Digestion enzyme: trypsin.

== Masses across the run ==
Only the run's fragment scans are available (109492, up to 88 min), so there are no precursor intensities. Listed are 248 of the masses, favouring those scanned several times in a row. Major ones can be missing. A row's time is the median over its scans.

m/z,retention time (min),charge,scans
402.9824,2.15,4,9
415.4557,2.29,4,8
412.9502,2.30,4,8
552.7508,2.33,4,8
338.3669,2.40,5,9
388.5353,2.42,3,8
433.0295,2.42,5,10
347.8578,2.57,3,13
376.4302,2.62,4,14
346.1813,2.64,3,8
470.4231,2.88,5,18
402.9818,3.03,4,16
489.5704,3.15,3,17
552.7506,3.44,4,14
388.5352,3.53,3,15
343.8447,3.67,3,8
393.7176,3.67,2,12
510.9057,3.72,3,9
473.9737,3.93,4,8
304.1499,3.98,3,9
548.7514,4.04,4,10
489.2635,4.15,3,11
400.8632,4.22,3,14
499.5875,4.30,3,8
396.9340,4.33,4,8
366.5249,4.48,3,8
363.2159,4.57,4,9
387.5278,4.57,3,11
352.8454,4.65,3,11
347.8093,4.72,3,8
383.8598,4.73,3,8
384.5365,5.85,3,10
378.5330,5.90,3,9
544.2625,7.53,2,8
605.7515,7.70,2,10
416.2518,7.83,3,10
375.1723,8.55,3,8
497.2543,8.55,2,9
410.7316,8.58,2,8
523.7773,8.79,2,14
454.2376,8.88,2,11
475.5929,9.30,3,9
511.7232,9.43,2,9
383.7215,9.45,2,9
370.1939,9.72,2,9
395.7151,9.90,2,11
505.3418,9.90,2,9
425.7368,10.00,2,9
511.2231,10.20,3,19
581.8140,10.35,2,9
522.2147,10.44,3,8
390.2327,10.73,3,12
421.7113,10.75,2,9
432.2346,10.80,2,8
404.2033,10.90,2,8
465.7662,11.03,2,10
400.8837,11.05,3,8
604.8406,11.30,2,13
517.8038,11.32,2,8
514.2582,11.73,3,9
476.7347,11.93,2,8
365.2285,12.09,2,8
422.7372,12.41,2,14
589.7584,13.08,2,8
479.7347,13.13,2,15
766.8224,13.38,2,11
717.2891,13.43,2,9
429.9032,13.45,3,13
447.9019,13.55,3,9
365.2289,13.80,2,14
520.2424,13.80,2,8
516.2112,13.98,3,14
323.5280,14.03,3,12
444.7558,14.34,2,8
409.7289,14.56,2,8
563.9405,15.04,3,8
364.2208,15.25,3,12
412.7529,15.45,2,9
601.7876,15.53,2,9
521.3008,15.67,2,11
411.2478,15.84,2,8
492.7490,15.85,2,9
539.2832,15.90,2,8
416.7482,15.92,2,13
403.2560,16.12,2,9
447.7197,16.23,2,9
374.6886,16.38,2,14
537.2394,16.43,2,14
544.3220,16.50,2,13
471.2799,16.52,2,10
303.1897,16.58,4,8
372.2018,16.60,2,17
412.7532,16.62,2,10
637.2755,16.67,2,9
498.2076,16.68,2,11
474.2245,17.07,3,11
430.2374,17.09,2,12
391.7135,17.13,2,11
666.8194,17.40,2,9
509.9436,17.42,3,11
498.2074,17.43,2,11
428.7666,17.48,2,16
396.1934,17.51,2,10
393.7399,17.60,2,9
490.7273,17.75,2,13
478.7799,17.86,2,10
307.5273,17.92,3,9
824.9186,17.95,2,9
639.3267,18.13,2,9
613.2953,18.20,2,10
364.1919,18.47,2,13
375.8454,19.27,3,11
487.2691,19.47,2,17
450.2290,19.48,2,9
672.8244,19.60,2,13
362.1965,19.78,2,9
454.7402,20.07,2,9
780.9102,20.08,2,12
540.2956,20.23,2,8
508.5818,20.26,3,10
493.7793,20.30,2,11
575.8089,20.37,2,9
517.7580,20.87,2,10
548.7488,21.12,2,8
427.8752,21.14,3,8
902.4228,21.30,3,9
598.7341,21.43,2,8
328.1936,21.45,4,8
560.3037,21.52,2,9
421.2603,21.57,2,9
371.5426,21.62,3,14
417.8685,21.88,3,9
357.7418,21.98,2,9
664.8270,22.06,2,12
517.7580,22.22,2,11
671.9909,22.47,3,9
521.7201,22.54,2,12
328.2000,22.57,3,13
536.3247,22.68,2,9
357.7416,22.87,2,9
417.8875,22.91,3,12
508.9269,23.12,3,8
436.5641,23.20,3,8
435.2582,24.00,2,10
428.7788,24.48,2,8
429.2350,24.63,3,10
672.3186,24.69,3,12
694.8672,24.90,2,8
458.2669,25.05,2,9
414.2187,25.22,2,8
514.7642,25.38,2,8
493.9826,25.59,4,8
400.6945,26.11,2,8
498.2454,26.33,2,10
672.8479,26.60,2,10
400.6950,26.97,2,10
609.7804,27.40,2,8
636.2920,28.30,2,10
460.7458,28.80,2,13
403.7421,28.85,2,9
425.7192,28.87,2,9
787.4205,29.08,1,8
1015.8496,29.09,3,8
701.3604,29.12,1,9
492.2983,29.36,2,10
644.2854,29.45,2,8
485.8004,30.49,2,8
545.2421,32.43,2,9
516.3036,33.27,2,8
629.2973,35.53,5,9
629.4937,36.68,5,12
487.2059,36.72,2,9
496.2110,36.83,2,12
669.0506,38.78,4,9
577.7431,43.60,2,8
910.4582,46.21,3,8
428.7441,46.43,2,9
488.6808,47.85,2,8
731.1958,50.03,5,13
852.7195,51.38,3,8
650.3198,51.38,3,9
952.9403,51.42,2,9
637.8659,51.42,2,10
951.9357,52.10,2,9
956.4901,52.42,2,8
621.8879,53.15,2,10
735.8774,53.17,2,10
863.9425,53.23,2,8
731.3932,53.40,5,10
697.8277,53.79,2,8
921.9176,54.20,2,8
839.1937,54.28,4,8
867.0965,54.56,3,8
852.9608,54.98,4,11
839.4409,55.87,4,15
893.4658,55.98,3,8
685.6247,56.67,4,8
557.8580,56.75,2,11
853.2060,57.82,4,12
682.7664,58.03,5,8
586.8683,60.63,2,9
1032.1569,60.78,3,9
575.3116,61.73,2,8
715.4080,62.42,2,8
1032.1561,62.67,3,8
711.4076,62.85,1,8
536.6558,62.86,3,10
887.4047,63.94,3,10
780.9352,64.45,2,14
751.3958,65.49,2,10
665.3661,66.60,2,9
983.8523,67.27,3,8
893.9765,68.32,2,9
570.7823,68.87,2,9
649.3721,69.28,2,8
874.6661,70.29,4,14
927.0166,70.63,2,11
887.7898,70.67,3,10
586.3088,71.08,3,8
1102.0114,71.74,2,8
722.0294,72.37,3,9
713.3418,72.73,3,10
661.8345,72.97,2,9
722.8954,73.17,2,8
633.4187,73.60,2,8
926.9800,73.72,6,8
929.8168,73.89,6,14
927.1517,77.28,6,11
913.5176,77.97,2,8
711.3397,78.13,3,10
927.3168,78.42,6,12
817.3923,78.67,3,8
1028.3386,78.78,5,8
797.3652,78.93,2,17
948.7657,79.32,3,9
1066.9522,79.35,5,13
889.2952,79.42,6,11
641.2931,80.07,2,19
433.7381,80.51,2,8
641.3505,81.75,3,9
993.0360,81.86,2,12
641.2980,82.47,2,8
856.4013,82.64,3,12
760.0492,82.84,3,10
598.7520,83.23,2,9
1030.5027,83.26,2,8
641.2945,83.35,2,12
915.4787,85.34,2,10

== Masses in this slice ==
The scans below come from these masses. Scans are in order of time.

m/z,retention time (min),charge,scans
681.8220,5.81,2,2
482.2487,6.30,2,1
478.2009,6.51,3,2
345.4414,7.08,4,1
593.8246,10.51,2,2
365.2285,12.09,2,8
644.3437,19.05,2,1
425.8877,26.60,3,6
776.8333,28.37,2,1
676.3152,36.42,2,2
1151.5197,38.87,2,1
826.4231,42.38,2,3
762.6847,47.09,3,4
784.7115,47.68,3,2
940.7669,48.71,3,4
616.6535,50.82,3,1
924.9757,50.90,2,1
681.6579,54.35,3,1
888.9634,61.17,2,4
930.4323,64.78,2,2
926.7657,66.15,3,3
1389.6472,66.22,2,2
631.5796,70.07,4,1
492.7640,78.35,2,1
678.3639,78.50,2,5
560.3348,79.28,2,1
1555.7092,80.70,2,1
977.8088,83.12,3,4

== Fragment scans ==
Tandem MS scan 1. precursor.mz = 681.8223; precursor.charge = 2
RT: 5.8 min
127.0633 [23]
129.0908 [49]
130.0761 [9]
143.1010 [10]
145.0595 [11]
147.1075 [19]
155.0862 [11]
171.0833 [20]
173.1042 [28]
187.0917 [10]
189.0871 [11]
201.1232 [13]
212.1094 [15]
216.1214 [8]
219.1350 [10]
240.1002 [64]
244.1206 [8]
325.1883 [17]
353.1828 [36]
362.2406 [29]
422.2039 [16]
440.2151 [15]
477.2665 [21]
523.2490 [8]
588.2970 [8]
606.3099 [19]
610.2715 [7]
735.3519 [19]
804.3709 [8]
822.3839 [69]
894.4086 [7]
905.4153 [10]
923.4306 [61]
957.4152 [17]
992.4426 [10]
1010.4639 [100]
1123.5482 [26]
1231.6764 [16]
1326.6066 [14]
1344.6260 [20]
Potential peptides:
1. EQLSTSEEN(-17.03)SKK | 40%
2. another sequence or form | 60%
What each peak is: 240.10 b2-H2O, 353.18 b3-H2O, 362.24 y3, 440.22 b4-H2O, 905.42 y8, 992.44 y9, 588.30 y5, 804.37 y7

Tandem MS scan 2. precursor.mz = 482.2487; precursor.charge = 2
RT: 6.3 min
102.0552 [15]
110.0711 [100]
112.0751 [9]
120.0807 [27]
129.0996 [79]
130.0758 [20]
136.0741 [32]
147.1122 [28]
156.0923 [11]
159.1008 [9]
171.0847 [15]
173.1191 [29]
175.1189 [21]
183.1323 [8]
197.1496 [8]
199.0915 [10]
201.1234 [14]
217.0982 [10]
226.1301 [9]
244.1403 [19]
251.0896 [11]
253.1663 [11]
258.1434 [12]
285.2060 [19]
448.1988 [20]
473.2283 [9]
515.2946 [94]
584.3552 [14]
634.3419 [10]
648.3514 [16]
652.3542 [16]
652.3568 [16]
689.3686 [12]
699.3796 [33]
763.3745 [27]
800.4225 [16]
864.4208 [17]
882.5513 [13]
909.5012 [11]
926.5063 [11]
Potential peptides:
1. FYHPGVSR at M+1 | 55%
2. another sequence or form | 45%
What each peak is: 110.07 Imm-H, 515.29 y5, 136.07 Imm-Y, 120.08 Imm-F, 175.12 y1, 448.20 b3, 244.14 y2-H2O, 652.35 y6, 634.34 y6-H2O, 473.23 parent-NH3^2+

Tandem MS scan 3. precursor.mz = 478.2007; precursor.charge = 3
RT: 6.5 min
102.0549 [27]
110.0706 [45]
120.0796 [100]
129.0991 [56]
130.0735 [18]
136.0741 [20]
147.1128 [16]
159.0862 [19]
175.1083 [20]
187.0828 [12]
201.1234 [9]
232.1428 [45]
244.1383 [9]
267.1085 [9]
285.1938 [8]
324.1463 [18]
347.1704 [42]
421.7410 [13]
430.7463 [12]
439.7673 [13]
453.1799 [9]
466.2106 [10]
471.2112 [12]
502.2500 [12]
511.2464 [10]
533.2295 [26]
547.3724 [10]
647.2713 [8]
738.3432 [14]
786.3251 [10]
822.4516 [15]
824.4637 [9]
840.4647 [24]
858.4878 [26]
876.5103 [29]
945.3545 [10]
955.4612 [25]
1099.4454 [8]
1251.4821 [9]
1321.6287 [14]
Potential peptides:
1. FWHEGENGEDGR | 99%
What each peak is: 120.08 Imm-F, 232.14 y2, 110.07 Imm-H, 347.17 y3, 102.05 Imm-E, 533.23 y5, 324.15 y6^2+, 471.21 b3, 786.33 b6, 945.35 y9-NH3, 267.11 internal HE, 647.27 y6, 1099.45 y10

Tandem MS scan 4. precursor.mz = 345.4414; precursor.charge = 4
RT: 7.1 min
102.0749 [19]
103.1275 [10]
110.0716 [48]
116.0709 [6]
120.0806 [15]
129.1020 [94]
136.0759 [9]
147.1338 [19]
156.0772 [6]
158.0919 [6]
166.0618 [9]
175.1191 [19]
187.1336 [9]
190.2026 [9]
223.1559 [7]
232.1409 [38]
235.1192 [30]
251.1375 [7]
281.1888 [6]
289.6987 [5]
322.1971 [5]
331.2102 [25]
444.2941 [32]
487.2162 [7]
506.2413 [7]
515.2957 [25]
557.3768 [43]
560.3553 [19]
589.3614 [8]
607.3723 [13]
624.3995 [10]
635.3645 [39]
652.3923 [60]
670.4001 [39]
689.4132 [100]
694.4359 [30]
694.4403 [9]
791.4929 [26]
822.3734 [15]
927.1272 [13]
Potential peptides:
1. NKDETPHIIVGR | 99%
What each peak is: 110.07 Imm-H, 557.38 y5, 232.14 y2, 444.29 y4, 694.44 y6, 791.49 y7, 331.21 y3, 175.12 y1, 560.36 internal PHIIV, 822.37 b7, 487.22 b4, 158.09 y1-NH3

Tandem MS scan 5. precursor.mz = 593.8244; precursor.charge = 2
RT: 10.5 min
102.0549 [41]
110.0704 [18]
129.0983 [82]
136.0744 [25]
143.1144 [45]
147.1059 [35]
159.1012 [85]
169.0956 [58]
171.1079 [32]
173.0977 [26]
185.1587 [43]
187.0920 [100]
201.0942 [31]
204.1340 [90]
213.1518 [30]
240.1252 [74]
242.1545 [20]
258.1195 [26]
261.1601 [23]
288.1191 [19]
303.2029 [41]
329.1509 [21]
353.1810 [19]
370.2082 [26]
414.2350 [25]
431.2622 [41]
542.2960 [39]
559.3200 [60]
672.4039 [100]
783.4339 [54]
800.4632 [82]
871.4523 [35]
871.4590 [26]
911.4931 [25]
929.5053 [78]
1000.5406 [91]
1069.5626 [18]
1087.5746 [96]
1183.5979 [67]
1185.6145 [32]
Potential peptides:
1. VSAEQLQQVGK | 99%
What each peak is: 672.40 y6, 1087.57 y10, 1000.54 y9, 204.13 y2, 800.46 y7, 929.51 y8, 559.32 y5, 169.10 b2-H2O, 783.43 y7-NH3, 431.26 y4, 102.05 Imm-E, 303.20 y3, 542.30 y5-NH3, 370.21 internal QLQ, 414.24 y4-NH3, 911.49 y8-H2O, 288.12 internal SAE, 1069.56 y10-H2O

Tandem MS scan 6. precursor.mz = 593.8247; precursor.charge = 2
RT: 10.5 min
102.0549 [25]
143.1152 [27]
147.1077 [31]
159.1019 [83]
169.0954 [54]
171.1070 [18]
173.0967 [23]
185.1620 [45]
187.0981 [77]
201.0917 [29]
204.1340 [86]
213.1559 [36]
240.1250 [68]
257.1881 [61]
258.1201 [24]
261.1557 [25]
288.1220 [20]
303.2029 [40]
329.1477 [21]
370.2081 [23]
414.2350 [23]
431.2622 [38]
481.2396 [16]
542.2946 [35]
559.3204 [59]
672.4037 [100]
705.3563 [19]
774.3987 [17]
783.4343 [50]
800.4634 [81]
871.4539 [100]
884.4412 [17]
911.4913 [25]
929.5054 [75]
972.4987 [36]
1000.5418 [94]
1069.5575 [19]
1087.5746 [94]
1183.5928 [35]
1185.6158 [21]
The same precursor as scan 5 and at about the same time. Shared peaks include that scan's y3, y4, y5, y6, y7, y8, y9 and y10.
Potential peptides:
1. VSAEQLQQVGK | 99%
What each peak is: 672.40 y6, 1087.57 y10, 1000.54 y9, 204.13 y2, 800.46 y7, 929.51 y8, 559.32 y5, 169.10 b2-H2O, 783.43 y7-NH3, 303.20 y3, 431.26 y4, 542.29 y5-NH3, 911.49 y8-H2O, 102.05 Imm-E, 414.24 y4-NH3, 370.21 internal QLQ, 329.15 internal AEQ, 1069.56 y10-H2O, 884.44 b8

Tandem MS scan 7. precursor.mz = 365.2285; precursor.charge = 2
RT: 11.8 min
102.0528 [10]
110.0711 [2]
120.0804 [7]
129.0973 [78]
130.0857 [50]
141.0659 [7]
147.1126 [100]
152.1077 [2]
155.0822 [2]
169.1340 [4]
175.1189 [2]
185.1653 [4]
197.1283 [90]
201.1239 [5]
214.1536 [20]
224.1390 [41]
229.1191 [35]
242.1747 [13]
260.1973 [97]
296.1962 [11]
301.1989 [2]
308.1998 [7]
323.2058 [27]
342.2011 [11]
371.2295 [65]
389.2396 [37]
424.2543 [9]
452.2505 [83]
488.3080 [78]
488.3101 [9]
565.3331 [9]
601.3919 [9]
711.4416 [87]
Potential peptides: unassigned

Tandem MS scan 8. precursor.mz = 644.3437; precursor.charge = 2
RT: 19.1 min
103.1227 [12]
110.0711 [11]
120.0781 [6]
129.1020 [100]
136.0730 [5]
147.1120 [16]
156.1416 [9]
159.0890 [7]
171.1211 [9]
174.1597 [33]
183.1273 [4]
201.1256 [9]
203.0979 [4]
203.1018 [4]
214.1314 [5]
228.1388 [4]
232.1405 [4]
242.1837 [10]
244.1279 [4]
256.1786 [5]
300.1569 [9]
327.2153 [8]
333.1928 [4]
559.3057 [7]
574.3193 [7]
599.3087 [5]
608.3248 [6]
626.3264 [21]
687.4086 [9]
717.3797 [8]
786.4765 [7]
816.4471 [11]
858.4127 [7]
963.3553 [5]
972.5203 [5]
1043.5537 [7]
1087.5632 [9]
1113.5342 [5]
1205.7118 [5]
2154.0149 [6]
Potential peptides:
1. TVDGVVASPDLSK | 99%
What each peak is: 129.10 y1-H2O, 147.11 y1, 816.45 y8, 201.13 b2, 1087.56 y11, 717.38 y7, 559.31 y5, 972.52 y10

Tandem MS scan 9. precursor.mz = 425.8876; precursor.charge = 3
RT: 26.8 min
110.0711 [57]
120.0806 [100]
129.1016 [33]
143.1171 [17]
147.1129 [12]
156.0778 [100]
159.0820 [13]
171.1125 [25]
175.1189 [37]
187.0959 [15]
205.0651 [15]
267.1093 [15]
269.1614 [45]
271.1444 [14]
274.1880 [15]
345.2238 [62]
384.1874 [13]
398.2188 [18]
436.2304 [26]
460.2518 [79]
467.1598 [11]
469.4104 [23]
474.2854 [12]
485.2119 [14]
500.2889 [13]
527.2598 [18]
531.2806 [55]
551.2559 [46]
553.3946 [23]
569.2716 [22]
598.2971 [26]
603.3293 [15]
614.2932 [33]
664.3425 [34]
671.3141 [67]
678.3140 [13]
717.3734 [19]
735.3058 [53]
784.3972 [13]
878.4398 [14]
Potential peptides:
1. LFHEAFADAVR | 99%
What each peak is: 120.08 Imm-F, 460.25 y4, 345.22 y3, 110.07 Imm-H, 531.28 y5, 175.12 y1, 598.30 b5, 527.26 b4, 398.22 b3, 274.19 y2, 878.44 y8, 485.21 internal FHEA

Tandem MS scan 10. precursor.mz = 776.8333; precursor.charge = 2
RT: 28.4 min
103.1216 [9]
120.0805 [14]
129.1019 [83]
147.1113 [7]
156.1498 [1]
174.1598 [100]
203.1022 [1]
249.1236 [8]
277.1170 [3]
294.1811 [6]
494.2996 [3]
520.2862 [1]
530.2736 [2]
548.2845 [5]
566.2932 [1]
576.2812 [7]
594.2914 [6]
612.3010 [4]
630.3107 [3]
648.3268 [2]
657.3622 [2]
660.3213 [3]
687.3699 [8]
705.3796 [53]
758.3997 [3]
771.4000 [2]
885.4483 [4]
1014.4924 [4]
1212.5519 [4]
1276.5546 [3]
Potential peptides:
1. FEDM(+15.99)ENNYTVFK | 99%
What each peak is: 129.10 y1-H2O, 120.08 Imm-F, 249.12 a2, 147.11 y1, 294.18 y2, 1014.49 y8, 1212.55 y10-CH4SO, 885.45 y7, 1276.55 y10, 277.12 b2, 494.30 y4, 771.40 y6, 657.36 y5

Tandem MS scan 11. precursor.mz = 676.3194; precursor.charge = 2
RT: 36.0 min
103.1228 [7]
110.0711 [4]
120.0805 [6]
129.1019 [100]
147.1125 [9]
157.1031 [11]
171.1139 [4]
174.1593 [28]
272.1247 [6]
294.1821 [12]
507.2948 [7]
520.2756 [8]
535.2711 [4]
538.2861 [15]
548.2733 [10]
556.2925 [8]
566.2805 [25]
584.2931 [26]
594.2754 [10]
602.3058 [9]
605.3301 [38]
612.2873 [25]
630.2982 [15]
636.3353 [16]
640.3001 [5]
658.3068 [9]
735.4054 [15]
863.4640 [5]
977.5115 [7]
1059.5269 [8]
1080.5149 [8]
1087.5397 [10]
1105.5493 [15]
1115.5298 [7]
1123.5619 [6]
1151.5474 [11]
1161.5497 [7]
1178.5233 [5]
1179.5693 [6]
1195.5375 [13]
Potential peptides:
1. GVDCNQVENVFK | 99%
What each peak is: 129.10 a2, 636.34 y5, 735.41 y6, 1195.54 y10, 294.18 y2, 147.11 y1, 1080.51 y9, 507.29 y4, 977.51 y8, 120.08 Imm-F, 272.12 b3, 1178.52 y10-NH3, 863.46 y7

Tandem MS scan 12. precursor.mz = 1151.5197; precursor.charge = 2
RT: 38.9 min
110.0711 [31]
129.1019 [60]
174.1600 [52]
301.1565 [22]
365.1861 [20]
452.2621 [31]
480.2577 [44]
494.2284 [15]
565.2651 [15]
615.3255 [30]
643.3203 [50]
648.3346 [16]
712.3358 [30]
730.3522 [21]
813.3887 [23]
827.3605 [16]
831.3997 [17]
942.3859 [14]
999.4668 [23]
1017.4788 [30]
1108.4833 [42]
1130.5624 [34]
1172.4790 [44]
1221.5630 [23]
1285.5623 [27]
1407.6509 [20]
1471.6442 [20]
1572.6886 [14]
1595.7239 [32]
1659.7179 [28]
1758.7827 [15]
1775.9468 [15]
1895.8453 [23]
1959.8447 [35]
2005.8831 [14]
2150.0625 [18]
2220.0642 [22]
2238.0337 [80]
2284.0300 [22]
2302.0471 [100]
Potential peptides:
1. LTQHYSTWITEDDFAEM(+15.99)AK | 99%
What each peak is: 2302.05 parent, 129.10 y1-H2O, 643.32 b5, 1172.48 y10, 480.26 b4, 1108.48 y10-CH4SO, 1959.84 y16, 1130.56 b9, 1595.72 y14-CH4SO, 452.26 a4, 110.07 Imm-H, 1017.48 b8, 712.34 y6, 615.33 a5, 1659.72 y14, 1285.56 y11, 999.47 b8-H2O, 1221.56 y11-CH4SO, 1895.85 y16-CH4SO, 813.39 b7-H2O, 730.35 b6, 365.19 y3, 1407.65 y12-CH4SO, 1471.64 y12, 831.40 b7, 827.36 y7, 648.33 y6-CH4SO, 565.27 y5, 1758.78 y15-CH4SO, 494.23 y4, 942.39 y8, 1572.69 y13

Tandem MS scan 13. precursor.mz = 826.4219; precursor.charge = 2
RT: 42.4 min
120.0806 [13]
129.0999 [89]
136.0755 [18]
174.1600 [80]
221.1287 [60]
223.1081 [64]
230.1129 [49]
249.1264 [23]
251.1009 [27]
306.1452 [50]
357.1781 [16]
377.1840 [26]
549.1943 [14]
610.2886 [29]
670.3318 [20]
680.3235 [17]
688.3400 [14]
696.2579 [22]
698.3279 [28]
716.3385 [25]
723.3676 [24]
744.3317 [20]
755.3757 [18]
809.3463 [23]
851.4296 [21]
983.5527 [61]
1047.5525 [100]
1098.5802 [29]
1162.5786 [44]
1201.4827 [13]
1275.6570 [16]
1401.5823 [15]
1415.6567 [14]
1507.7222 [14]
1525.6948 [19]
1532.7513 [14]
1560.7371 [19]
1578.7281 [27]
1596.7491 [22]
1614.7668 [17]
Potential peptides:
1. TFGALDPVQITQM(+15.99)SK | 99%
What each peak is: 1047.55 y9, 983.55 y9-CH4SO, 221.13 a2, 306.15 b3, 1162.58 y10, 610.29 y5, 1098.58 y10-CH4SO, 377.18 b4, 723.37 y6, 249.13 b2, 851.43 y7, 1275.66 y11, 357.18 internal GALD, 120.08 Imm-F

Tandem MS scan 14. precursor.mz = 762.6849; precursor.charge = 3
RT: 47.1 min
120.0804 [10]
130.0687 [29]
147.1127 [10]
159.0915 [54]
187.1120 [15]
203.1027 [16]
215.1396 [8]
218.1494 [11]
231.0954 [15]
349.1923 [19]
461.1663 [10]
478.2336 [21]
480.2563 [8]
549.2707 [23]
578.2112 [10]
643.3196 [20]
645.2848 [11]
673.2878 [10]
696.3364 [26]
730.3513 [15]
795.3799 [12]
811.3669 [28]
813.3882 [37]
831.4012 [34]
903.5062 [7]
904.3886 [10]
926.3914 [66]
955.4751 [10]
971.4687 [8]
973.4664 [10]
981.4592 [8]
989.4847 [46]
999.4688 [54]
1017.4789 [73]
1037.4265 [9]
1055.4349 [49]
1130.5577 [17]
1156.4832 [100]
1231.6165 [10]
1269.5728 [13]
Compared with scan 12, the neutral mass is about 15.99 Da lighter. The peaks in common include that scan's b4, b5, b6, b7, b8 and b9. Moved by the same mass: that scan's y3 to 349.19, y4 to 478.23, y5 to 549.27, y6 to 696.34, y7 to 811.37.
Potential peptides:
1. LTQHYSTWITEDDFAEMAK | 99%
What each peak is: 1156.48 y10, 1017.48 b8, 926.39 y8, 999.47 b8-H2O, 159.09 Imm-W, 1055.43 y9, 989.48 a8, 813.39 b7-H2O, 831.40 b7, 811.37 y7, 696.34 y6, 549.27 y5, 478.23 y4, 643.32 b5, 349.19 y3, 1130.56 b9, 203.10 internal TE-CO, 231.10 internal TE, 730.35 b6, 1269.57 y11, 218.15 y2, 120.08 Imm-F, 1231.62 b10, 147.11 y1, 1037.43 y9-H2O, 480.26 b4, 215.14 b2

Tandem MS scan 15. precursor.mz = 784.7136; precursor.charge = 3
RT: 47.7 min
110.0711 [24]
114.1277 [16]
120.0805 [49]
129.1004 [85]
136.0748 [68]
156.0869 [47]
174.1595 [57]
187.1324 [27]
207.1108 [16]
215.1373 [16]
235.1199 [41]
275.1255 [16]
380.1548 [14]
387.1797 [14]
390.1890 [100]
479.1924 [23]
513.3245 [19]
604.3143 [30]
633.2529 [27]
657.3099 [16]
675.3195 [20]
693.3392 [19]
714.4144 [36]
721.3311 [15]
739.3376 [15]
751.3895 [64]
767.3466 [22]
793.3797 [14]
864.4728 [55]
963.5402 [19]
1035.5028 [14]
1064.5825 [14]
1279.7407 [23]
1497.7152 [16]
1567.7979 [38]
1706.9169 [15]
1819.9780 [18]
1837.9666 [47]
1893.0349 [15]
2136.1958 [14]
Potential peptides:
1. FSYETEGTSASGATVIFTLPHH | 90%
What each peak is: 390.19 y3, 136.07 Imm-Y, 751.39 y6, 864.47 y7, 120.08 Imm-F, 604.31 y5, 110.07 Imm-H, 963.54 y8, 207.11 a2, 275.13 y2-H2O, 1064.58 y9

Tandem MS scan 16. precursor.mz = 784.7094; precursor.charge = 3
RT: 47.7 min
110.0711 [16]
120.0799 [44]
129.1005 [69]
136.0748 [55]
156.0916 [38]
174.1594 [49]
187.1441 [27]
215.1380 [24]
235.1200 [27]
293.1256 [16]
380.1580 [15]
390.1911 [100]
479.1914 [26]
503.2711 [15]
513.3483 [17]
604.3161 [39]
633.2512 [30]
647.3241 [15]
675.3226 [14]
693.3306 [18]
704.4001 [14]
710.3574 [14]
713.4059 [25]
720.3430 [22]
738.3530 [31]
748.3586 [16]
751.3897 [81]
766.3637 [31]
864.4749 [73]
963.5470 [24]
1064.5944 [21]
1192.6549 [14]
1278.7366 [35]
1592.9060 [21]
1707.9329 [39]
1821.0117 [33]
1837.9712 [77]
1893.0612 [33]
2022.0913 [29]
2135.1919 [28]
Same precursor as scan 15 and at about the same time. Recurring here: scan 15's y3, y5, y6, y7, y8 and y9.
Potential peptides:
1. FSYETEGTSASGATVIFTLPHH | 90%
What each peak is: 390.19 y3, 751.39 y6, 864.47 y7, 136.07 Imm-Y, 120.08 Imm-F, 604.32 y5, 963.55 y8, 1064.59 y9, 110.07 Imm-H, 503.27 y4, 380.16 b3-H2O, 1192.65 y11

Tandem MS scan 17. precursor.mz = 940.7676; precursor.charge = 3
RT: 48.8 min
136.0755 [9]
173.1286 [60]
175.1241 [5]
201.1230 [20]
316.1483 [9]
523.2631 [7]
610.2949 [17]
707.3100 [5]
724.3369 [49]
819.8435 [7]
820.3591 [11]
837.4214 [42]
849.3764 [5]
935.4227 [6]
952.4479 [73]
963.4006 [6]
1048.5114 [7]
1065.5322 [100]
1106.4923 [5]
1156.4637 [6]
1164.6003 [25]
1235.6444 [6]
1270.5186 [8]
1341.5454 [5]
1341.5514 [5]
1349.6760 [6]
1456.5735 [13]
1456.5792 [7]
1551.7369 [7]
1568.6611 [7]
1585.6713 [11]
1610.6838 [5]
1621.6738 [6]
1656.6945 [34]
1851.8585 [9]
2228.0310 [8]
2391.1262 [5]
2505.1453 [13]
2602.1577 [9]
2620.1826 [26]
Potential peptides:
1. SLDGGYTFQHYSDNAVLDINSSNFR | 99%
What each peak is: 1065.53 y9, 952.45 y8, 173.13 a2, 724.34 y6, 837.42 y7, 1656.69 b15, 2620.18 y23, 1164.60 y10, 201.12 b2, 610.29 y5, 2505.15 y22, 1585.67 b14, 136.08 Imm-Y, 2602.16 y23-H2O, 316.15 b3, 1851.86 y16, 2228.03 y19, 819.84 b15-H2O^2+, 523.26 y4, 1551.74 y14, 1048.51 y9-NH3, 1235.64 y11, 935.42 y8-NH3, 1349.68 y12, 707.31 y6-NH3, 1106.49 b10, 2391.13 y20

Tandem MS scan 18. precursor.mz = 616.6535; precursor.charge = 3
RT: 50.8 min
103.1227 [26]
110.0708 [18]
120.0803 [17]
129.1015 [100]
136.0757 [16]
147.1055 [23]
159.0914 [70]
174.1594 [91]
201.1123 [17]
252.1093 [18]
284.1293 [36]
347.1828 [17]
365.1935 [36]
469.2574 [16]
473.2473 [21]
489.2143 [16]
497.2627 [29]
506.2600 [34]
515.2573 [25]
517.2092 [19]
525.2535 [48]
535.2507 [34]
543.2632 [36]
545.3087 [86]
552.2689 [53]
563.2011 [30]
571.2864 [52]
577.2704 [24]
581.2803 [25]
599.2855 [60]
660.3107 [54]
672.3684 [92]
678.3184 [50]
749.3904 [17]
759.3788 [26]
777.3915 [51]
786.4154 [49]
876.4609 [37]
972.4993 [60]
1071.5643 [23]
Potential peptides:
1. HNLPDTVVWNPWIEK | 99%
What each peak is: 129.10 y1-H2O, 672.37 y5, 159.09 Imm-W, 972.50 y7, 660.31 b6-H2O, 777.39 b7, 678.32 b6, 786.42 y6, 876.46 b8, 365.19 b3, 759.38 b7-H2O, 577.27 b5, 1071.56 y8, 110.07 Imm-H, 252.11 b2, 347.18 b3-H2O, 749.39 a7

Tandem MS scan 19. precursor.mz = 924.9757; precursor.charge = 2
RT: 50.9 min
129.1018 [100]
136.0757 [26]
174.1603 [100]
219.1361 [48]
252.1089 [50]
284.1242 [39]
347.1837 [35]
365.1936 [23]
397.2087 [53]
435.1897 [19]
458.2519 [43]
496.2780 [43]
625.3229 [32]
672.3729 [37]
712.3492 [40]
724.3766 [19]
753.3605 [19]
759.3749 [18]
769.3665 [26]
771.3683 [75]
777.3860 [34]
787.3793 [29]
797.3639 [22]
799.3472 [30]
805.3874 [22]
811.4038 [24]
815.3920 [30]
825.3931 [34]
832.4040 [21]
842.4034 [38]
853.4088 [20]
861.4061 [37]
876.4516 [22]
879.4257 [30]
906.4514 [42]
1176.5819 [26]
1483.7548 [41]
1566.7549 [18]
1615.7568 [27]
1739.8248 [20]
Potential peptides:
1. HNLPDTVVWNPWIEK at M+1 | 90%
What each peak is: 129.10 y1-H2O, 252.11 b2, 1483.75 y12, 842.40 b14-H2O^2+, 672.37 y5, 347.18 b3-H2O, 777.39 b7, 1176.58 b10, 365.19 b3, 876.45 b8, 759.37 b7-H2O

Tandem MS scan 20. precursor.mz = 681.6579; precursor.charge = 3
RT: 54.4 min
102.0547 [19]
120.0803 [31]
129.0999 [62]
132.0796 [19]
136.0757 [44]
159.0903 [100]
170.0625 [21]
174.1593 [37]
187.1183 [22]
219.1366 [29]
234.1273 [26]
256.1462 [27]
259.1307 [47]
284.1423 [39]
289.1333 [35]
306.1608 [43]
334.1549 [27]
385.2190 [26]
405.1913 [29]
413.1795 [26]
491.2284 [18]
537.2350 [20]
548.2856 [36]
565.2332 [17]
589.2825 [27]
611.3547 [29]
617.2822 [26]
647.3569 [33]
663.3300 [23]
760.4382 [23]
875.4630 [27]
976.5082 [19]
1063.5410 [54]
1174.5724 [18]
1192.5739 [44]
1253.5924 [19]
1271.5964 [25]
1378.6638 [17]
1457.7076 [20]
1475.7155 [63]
Potential peptides:
1. WFAYPWESTDIVYHTK | 99%
What each peak is: 159.09 Imm-W, 1475.72 y12, 1063.54 y9, 1192.57 y10, 136.08 Imm-Y, 306.16 a2, 548.29 y4, 647.36 y5, 120.08 Imm-F, 405.19 b3, 875.46 y7, 334.15 b2, 385.22 y3, 413.18 internal PWE, 760.44 y6, 1457.71 y12-H2O, 102.05 Imm-E, 976.51 y8, 1174.57 y10-H2O, 1378.66 y11

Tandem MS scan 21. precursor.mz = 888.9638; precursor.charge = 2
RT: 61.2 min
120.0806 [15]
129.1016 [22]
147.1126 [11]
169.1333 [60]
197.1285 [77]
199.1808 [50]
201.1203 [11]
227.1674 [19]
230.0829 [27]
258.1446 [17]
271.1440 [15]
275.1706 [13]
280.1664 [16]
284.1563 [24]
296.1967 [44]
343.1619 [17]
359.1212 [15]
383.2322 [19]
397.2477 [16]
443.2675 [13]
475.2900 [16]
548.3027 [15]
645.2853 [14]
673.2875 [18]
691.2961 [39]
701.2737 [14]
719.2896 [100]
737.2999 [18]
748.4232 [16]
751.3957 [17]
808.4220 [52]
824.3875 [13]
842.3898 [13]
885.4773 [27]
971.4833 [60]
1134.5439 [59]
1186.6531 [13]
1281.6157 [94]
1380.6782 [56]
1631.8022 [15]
Potential peptides:
1. ISPVVFYYGFETVQK | 99%
What each peak is: 1281.62 y10, 971.48 y8, 1134.54 y9, 1380.68 y11, 808.42 y7, 296.20 internal PVV, 129.10 y1-H2O, 751.40 y6, 258.14 y2-NH3, 475.29 y4, 280.17 b3-H2O, 397.25 b4, 120.08 Imm-F, 443.27 internal PVVF, 275.17 y2, 147.11 y1, 201.12 b2

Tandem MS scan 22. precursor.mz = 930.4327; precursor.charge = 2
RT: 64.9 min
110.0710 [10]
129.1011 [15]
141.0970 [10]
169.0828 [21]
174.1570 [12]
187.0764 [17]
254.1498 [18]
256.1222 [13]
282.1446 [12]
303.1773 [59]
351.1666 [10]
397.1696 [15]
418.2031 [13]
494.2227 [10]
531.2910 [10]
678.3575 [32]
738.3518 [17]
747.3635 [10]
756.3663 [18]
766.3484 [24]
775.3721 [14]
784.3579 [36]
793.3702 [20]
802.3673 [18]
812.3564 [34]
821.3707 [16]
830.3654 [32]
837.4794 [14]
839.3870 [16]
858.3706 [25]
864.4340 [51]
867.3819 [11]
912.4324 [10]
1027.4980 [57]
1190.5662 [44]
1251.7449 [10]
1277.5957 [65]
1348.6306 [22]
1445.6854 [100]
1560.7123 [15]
Potential peptides:
1. EGIDPASYYWFIDQR | 99%
What each peak is: 1445.69 y11, 1277.60 y9, 303.18 y2, 1027.50 y7, 864.43 y6, 1190.57 y8, 678.36 y5, 1348.63 y10, 1560.71 y12, 397.17 b4-H2O, 418.20 y3, 282.14 b3-H2O, 531.29 y4, 494.22 b5-H2O

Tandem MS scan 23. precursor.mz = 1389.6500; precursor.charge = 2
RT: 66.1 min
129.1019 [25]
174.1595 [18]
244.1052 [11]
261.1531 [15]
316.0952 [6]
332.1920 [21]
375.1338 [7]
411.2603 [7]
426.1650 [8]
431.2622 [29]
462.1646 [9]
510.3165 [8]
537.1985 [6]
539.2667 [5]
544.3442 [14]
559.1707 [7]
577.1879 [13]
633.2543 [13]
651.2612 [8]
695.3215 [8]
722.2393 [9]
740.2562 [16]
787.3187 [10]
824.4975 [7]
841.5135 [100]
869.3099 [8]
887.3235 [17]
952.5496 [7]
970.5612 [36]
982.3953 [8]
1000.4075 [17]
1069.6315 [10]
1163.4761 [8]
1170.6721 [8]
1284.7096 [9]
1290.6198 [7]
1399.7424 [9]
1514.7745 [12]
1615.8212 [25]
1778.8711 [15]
Potential peptides:
1. DSMQDYFLYTDDNTVEPSLIVANK | 99%
What each peak is: 841.51 y8, 970.56 y9, 431.26 y4, 1615.82 y15, 129.10 y1-H2O, 332.19 y3, 1000.41 b8, 887.32 b7, 740.26 b6, 261.15 y2, 1778.87 y16, 544.34 y5, 577.19 b5, 1514.77 y14, 1069.63 y10, 722.24 b6-H2O, 462.16 b4, 1399.74 y13, 1284.71 y12, 869.31 b7-H2O, 982.40 b8-H2O, 426.17 internal DYF, 1163.48 b9, 1170.67 y11, 952.55 y9-H2O, 375.13 internal MQD, 824.50 y8-NH3, 411.26 internal PSLI, 316.10 b3-H2O

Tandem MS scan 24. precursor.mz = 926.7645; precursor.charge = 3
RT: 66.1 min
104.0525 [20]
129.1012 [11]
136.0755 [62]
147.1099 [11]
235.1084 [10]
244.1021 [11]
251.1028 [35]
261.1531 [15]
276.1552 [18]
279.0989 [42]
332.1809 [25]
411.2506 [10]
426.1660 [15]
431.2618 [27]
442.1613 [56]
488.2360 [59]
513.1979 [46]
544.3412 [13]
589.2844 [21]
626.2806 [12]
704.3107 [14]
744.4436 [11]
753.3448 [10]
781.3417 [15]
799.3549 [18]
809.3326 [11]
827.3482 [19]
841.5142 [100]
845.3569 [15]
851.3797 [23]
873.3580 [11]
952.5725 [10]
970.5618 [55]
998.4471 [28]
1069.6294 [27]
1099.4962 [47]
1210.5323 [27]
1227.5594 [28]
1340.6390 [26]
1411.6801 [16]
Same neutral mass as scan 23, in a different charge state and at about the same time. Recurring here: that scan's y2, y4, y5, y8, y9 and y10.
Potential peptides:
1. DSMQDYFLYTDDNTVEPSLIVANK | 90%
What each peak is: 841.51 y8, 136.08 Imm-Y, 970.56 y9, 1069.63 y10, 431.26 y4, 104.05 Imm-M, 426.17 internal DYF, 261.15 y2, 544.34 y5, 147.11 y1, 129.10 y1-H2O

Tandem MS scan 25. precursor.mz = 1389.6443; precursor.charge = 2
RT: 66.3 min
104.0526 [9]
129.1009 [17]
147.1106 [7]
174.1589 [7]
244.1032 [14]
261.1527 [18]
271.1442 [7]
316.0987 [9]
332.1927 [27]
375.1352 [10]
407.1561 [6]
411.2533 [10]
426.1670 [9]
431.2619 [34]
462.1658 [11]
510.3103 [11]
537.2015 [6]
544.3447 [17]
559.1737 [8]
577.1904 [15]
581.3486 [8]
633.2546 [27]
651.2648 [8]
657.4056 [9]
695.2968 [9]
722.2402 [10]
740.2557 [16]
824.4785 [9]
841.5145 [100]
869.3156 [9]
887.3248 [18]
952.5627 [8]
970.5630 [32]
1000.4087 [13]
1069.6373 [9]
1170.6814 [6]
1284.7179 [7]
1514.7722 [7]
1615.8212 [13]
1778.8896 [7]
Same neutral mass as scan 24, at another charge and at about the same time. Recurring here: scan 24's y1, y2, y4, y5, y8 and y9.
Potential peptides:
1. DSMQDYFLYTDDNTVEPSLIVANK | 99%
What each peak is: 841.51 y8, 431.26 y4, 970.56 y9, 332.19 y3, 261.15 y2, 887.32 b7, 129.10 y1-H2O, 544.34 y5, 740.26 b6, 577.19 b5, 1000.41 b8, 1615.82 y15, 462.17 b4, 375.14 internal MQD, 722.24 b6-H2O, 426.17 internal DYF, 869.32 b7-H2O, 104.05 Imm-M, 316.10 b3-H2O, 1514.77 y14, 1778.89 y16, 1284.72 y12, 147.11 y1, 407.16 internal QDY, 1170.68 y11

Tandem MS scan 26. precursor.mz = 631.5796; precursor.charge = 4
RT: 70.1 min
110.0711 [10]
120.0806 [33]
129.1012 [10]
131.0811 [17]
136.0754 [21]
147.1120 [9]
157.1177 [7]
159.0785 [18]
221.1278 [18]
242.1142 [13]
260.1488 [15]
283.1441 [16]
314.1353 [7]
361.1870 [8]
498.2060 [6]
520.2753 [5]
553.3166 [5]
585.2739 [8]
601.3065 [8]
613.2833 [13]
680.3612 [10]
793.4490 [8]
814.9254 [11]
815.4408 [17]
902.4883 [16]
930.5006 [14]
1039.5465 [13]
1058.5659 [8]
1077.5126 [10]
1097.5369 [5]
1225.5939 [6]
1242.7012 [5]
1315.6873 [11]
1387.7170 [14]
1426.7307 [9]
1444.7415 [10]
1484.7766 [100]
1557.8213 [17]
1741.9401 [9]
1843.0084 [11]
Potential peptides:
1. FYAAEVTLALEYLHSHNIIYR | 90%
What each peak is: 1484.78 b13, 120.08 Imm-F, 136.08 Imm-Y, 815.44 y6, 1557.82 y12, 283.14 a2, 902.49 y7, 1039.55 y8, 814.93 y13^2+, 1315.69 y10, 1843.01 y15, 1444.74 y11, 110.07 Imm-H, 1741.94 y14, 1426.73 y11-H2O, 520.28 y8^2+

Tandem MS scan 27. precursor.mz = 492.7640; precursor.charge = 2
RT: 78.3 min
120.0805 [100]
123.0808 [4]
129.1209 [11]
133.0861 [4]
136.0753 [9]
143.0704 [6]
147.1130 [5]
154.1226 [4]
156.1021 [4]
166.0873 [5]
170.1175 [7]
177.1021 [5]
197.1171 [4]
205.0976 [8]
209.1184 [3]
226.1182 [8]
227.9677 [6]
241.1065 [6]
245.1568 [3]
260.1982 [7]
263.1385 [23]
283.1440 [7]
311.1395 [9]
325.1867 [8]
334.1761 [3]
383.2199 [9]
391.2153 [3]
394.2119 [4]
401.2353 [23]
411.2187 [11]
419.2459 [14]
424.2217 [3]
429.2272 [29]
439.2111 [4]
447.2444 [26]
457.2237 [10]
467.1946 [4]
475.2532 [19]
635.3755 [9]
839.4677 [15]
Potential peptides:
1. FYLINAPF | 65%
2. another sequence or form | 35%
What each peak is: 120.08 Imm-F, 263.14 y2, 136.08 Imm-Y, 311.14 b2, 283.14 a2, 166.09 y1, 424.22 b3, 334.18 y3

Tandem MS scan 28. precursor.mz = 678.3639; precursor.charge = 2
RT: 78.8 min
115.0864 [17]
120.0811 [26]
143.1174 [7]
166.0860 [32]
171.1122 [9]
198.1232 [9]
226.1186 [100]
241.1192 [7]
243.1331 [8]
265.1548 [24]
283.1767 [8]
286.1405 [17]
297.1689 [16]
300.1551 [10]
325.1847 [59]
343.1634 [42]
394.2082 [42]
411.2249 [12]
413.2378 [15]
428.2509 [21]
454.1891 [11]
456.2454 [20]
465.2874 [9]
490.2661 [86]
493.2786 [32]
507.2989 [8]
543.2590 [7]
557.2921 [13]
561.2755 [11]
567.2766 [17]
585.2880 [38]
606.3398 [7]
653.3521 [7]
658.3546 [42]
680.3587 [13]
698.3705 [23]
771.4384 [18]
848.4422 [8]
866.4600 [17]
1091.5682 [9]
Potential peptides:
1. GDLGIEIPAPQVF | 99%
What each peak is: 226.12 internal PQ, 490.27 y4, 325.18 internal PQV, 394.21 internal PAPQ, 343.16 b4, 658.35 y6, 585.29 b6, 166.09 y1, 493.28 internal PAPQV, 120.08 Imm-F, 265.15 y2, 698.37 b7, 428.25 a5, 456.25 b5, 771.44 y7, 567.28 b6-H2O, 866.46 b9, 286.14 b3, 413.24 internal LGIE, 680.36 b7-H2O, 557.29 a6, 411.22 internal EIPA, 300.16 internal GIE, 171.11 internal LG, 1091.57 b11, 198.12 internal PQ-CO, 243.13 internal IE, 143.12 internal LG-CO

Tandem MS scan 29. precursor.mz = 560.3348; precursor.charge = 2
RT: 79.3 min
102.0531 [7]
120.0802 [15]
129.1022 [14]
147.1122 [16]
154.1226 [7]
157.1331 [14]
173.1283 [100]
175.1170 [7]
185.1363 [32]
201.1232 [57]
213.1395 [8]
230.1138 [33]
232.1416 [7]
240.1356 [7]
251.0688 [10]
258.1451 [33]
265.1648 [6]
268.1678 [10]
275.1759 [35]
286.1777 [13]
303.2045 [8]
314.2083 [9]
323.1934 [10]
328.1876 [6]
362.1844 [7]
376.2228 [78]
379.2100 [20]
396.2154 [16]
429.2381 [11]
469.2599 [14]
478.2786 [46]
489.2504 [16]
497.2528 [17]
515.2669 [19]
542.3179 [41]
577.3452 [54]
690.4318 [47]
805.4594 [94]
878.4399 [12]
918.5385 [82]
Potential peptides:
1. TVFKTLPGQK at M+1 | 95%
What each peak is: 173.13 a2, 918.54 y8, 201.12 b2, 577.35 b5, 690.43 b6, 275.18 y2, 258.15 y2-NH3, 147.11 y1, 120.08 Imm-F, 129.10 y1-H2O, 429.24 y4, 268.17 internal LPG

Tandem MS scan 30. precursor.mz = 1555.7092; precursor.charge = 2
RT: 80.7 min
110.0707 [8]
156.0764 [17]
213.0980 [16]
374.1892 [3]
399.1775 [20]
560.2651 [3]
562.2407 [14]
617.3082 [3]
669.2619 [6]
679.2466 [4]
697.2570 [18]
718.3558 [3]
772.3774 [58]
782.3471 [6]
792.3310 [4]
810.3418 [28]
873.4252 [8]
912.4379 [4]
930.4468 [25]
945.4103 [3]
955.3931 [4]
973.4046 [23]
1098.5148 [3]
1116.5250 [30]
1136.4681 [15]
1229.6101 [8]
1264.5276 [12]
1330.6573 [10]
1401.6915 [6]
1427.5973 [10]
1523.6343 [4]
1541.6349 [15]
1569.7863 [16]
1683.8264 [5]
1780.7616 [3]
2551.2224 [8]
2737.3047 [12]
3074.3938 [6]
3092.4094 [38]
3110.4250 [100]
Potential peptides:
1. EEDWHLYYQYNPAATIWGTPLYWGH | 99%
What each peak is: 3110.43 parent, 772.38 y6, 1116.53 y9, 810.34 b6, 930.45 y8, 973.40 b7, 399.18 y3, 697.26 b5, 156.08 y1, 1569.79 y14, 213.10 y2, 1541.63 b11, 1136.47 b8, 562.24 y4, 2737.30 y22, 1264.53 b9, 1330.66 y11, 1427.60 b10, 1229.61 y10, 873.43 y7, 110.07 Imm-H, 2551.22 y21, 669.26 a5, 1401.69 y12, 782.35 a6, 1683.83 y15, 792.33 b6-H2O, 679.25 b5-H2O, 912.44 y8-H2O, 1523.63 b11-H2O, 955.39 b7-H2O, 945.41 a7, 617.31 internal PLYWG, 1780.76 b14, 1098.51 y9-H2O

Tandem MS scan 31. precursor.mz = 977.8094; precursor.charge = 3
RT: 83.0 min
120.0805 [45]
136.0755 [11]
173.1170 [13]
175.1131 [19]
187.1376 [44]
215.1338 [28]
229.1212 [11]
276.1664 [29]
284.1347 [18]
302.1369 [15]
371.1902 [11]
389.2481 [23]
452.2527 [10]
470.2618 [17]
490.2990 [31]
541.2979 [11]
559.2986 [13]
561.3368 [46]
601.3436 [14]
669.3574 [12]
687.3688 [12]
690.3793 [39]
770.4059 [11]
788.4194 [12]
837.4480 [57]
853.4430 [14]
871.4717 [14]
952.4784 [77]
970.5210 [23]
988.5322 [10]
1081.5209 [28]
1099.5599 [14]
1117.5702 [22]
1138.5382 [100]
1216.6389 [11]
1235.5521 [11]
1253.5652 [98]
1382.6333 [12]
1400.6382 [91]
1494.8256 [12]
Potential peptides:
1. TLSSVAQTTVEVDSLFDGEDFEATITR | 99%
What each peak is: 1138.54 y10, 1253.57 y11, 1400.64 y12, 952.48 y8, 837.45 y7, 561.34 y5, 120.08 Imm-F, 690.38 y6, 490.30 y4, 276.17 y2, 1081.52 y9, 970.52 b10-H2O, 389.25 y3, 1117.57 b11, 470.26 b5-H2O, 302.14 internal VDS, 1099.56 b11-H2O, 1382.63 y12-H2O, 687.37 b7, 669.36 b7-H2O, 788.42 b8, 1235.55 y11-H2O, 770.41 b8-H2O, 541.30 b6-H2O, 371.19 b4-H2O, 1216.64 b12, 988.53 b10

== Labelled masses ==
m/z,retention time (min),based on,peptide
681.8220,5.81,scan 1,EQLSTSEEN(-17.03)SKK (only a guess)
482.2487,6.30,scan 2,FYHPGVSR at M+1 (uncertain)
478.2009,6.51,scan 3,FWHEGENGEDGR
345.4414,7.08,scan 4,NKDETPHIIVGR
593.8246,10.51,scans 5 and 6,VSAEQLQQVGK
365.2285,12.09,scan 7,no label
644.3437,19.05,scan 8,TVDGVVASPDLSK
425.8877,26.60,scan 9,LFHEAFADAVR
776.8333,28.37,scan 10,FEDM(+15.99)ENNYTVFK
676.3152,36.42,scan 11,GVDCNQVENVFK
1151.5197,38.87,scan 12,LTQHYSTWITEDDFAEM(+15.99)AK
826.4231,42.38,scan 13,TFGALDPVQITQM(+15.99)SK
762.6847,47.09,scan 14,LTQHYSTWITEDDFAEMAK
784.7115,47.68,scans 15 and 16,FSYETEGTSASGATVIFTLPHH
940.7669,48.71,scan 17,SLDGGYTFQHYSDNAVLDINSSNFR
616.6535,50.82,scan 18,HNLPDTVVWNPWIEK
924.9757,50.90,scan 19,HNLPDTVVWNPWIEK at M+1
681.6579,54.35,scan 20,WFAYPWESTDIVYHTK
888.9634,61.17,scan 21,ISPVVFYYGFETVQK
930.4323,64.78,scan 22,EGIDPASYYWFIDQR
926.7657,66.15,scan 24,DSMQDYFLYTDDNTVEPSLIVANK
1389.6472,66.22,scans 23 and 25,DSMQDYFLYTDDNTVEPSLIVANK
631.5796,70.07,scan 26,FYAAEVTLALEYLHSHNIIYR
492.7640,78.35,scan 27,FYLINAPF (uncertain)
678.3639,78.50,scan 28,GDLGIEIPAPQVF
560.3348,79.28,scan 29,TVFKTLPGQK at M+1
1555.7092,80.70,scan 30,EEDWHLYYQYNPAATIWGTPLYWGH
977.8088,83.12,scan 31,TLSSVAQTTVEVDSLFDGEDFEATITR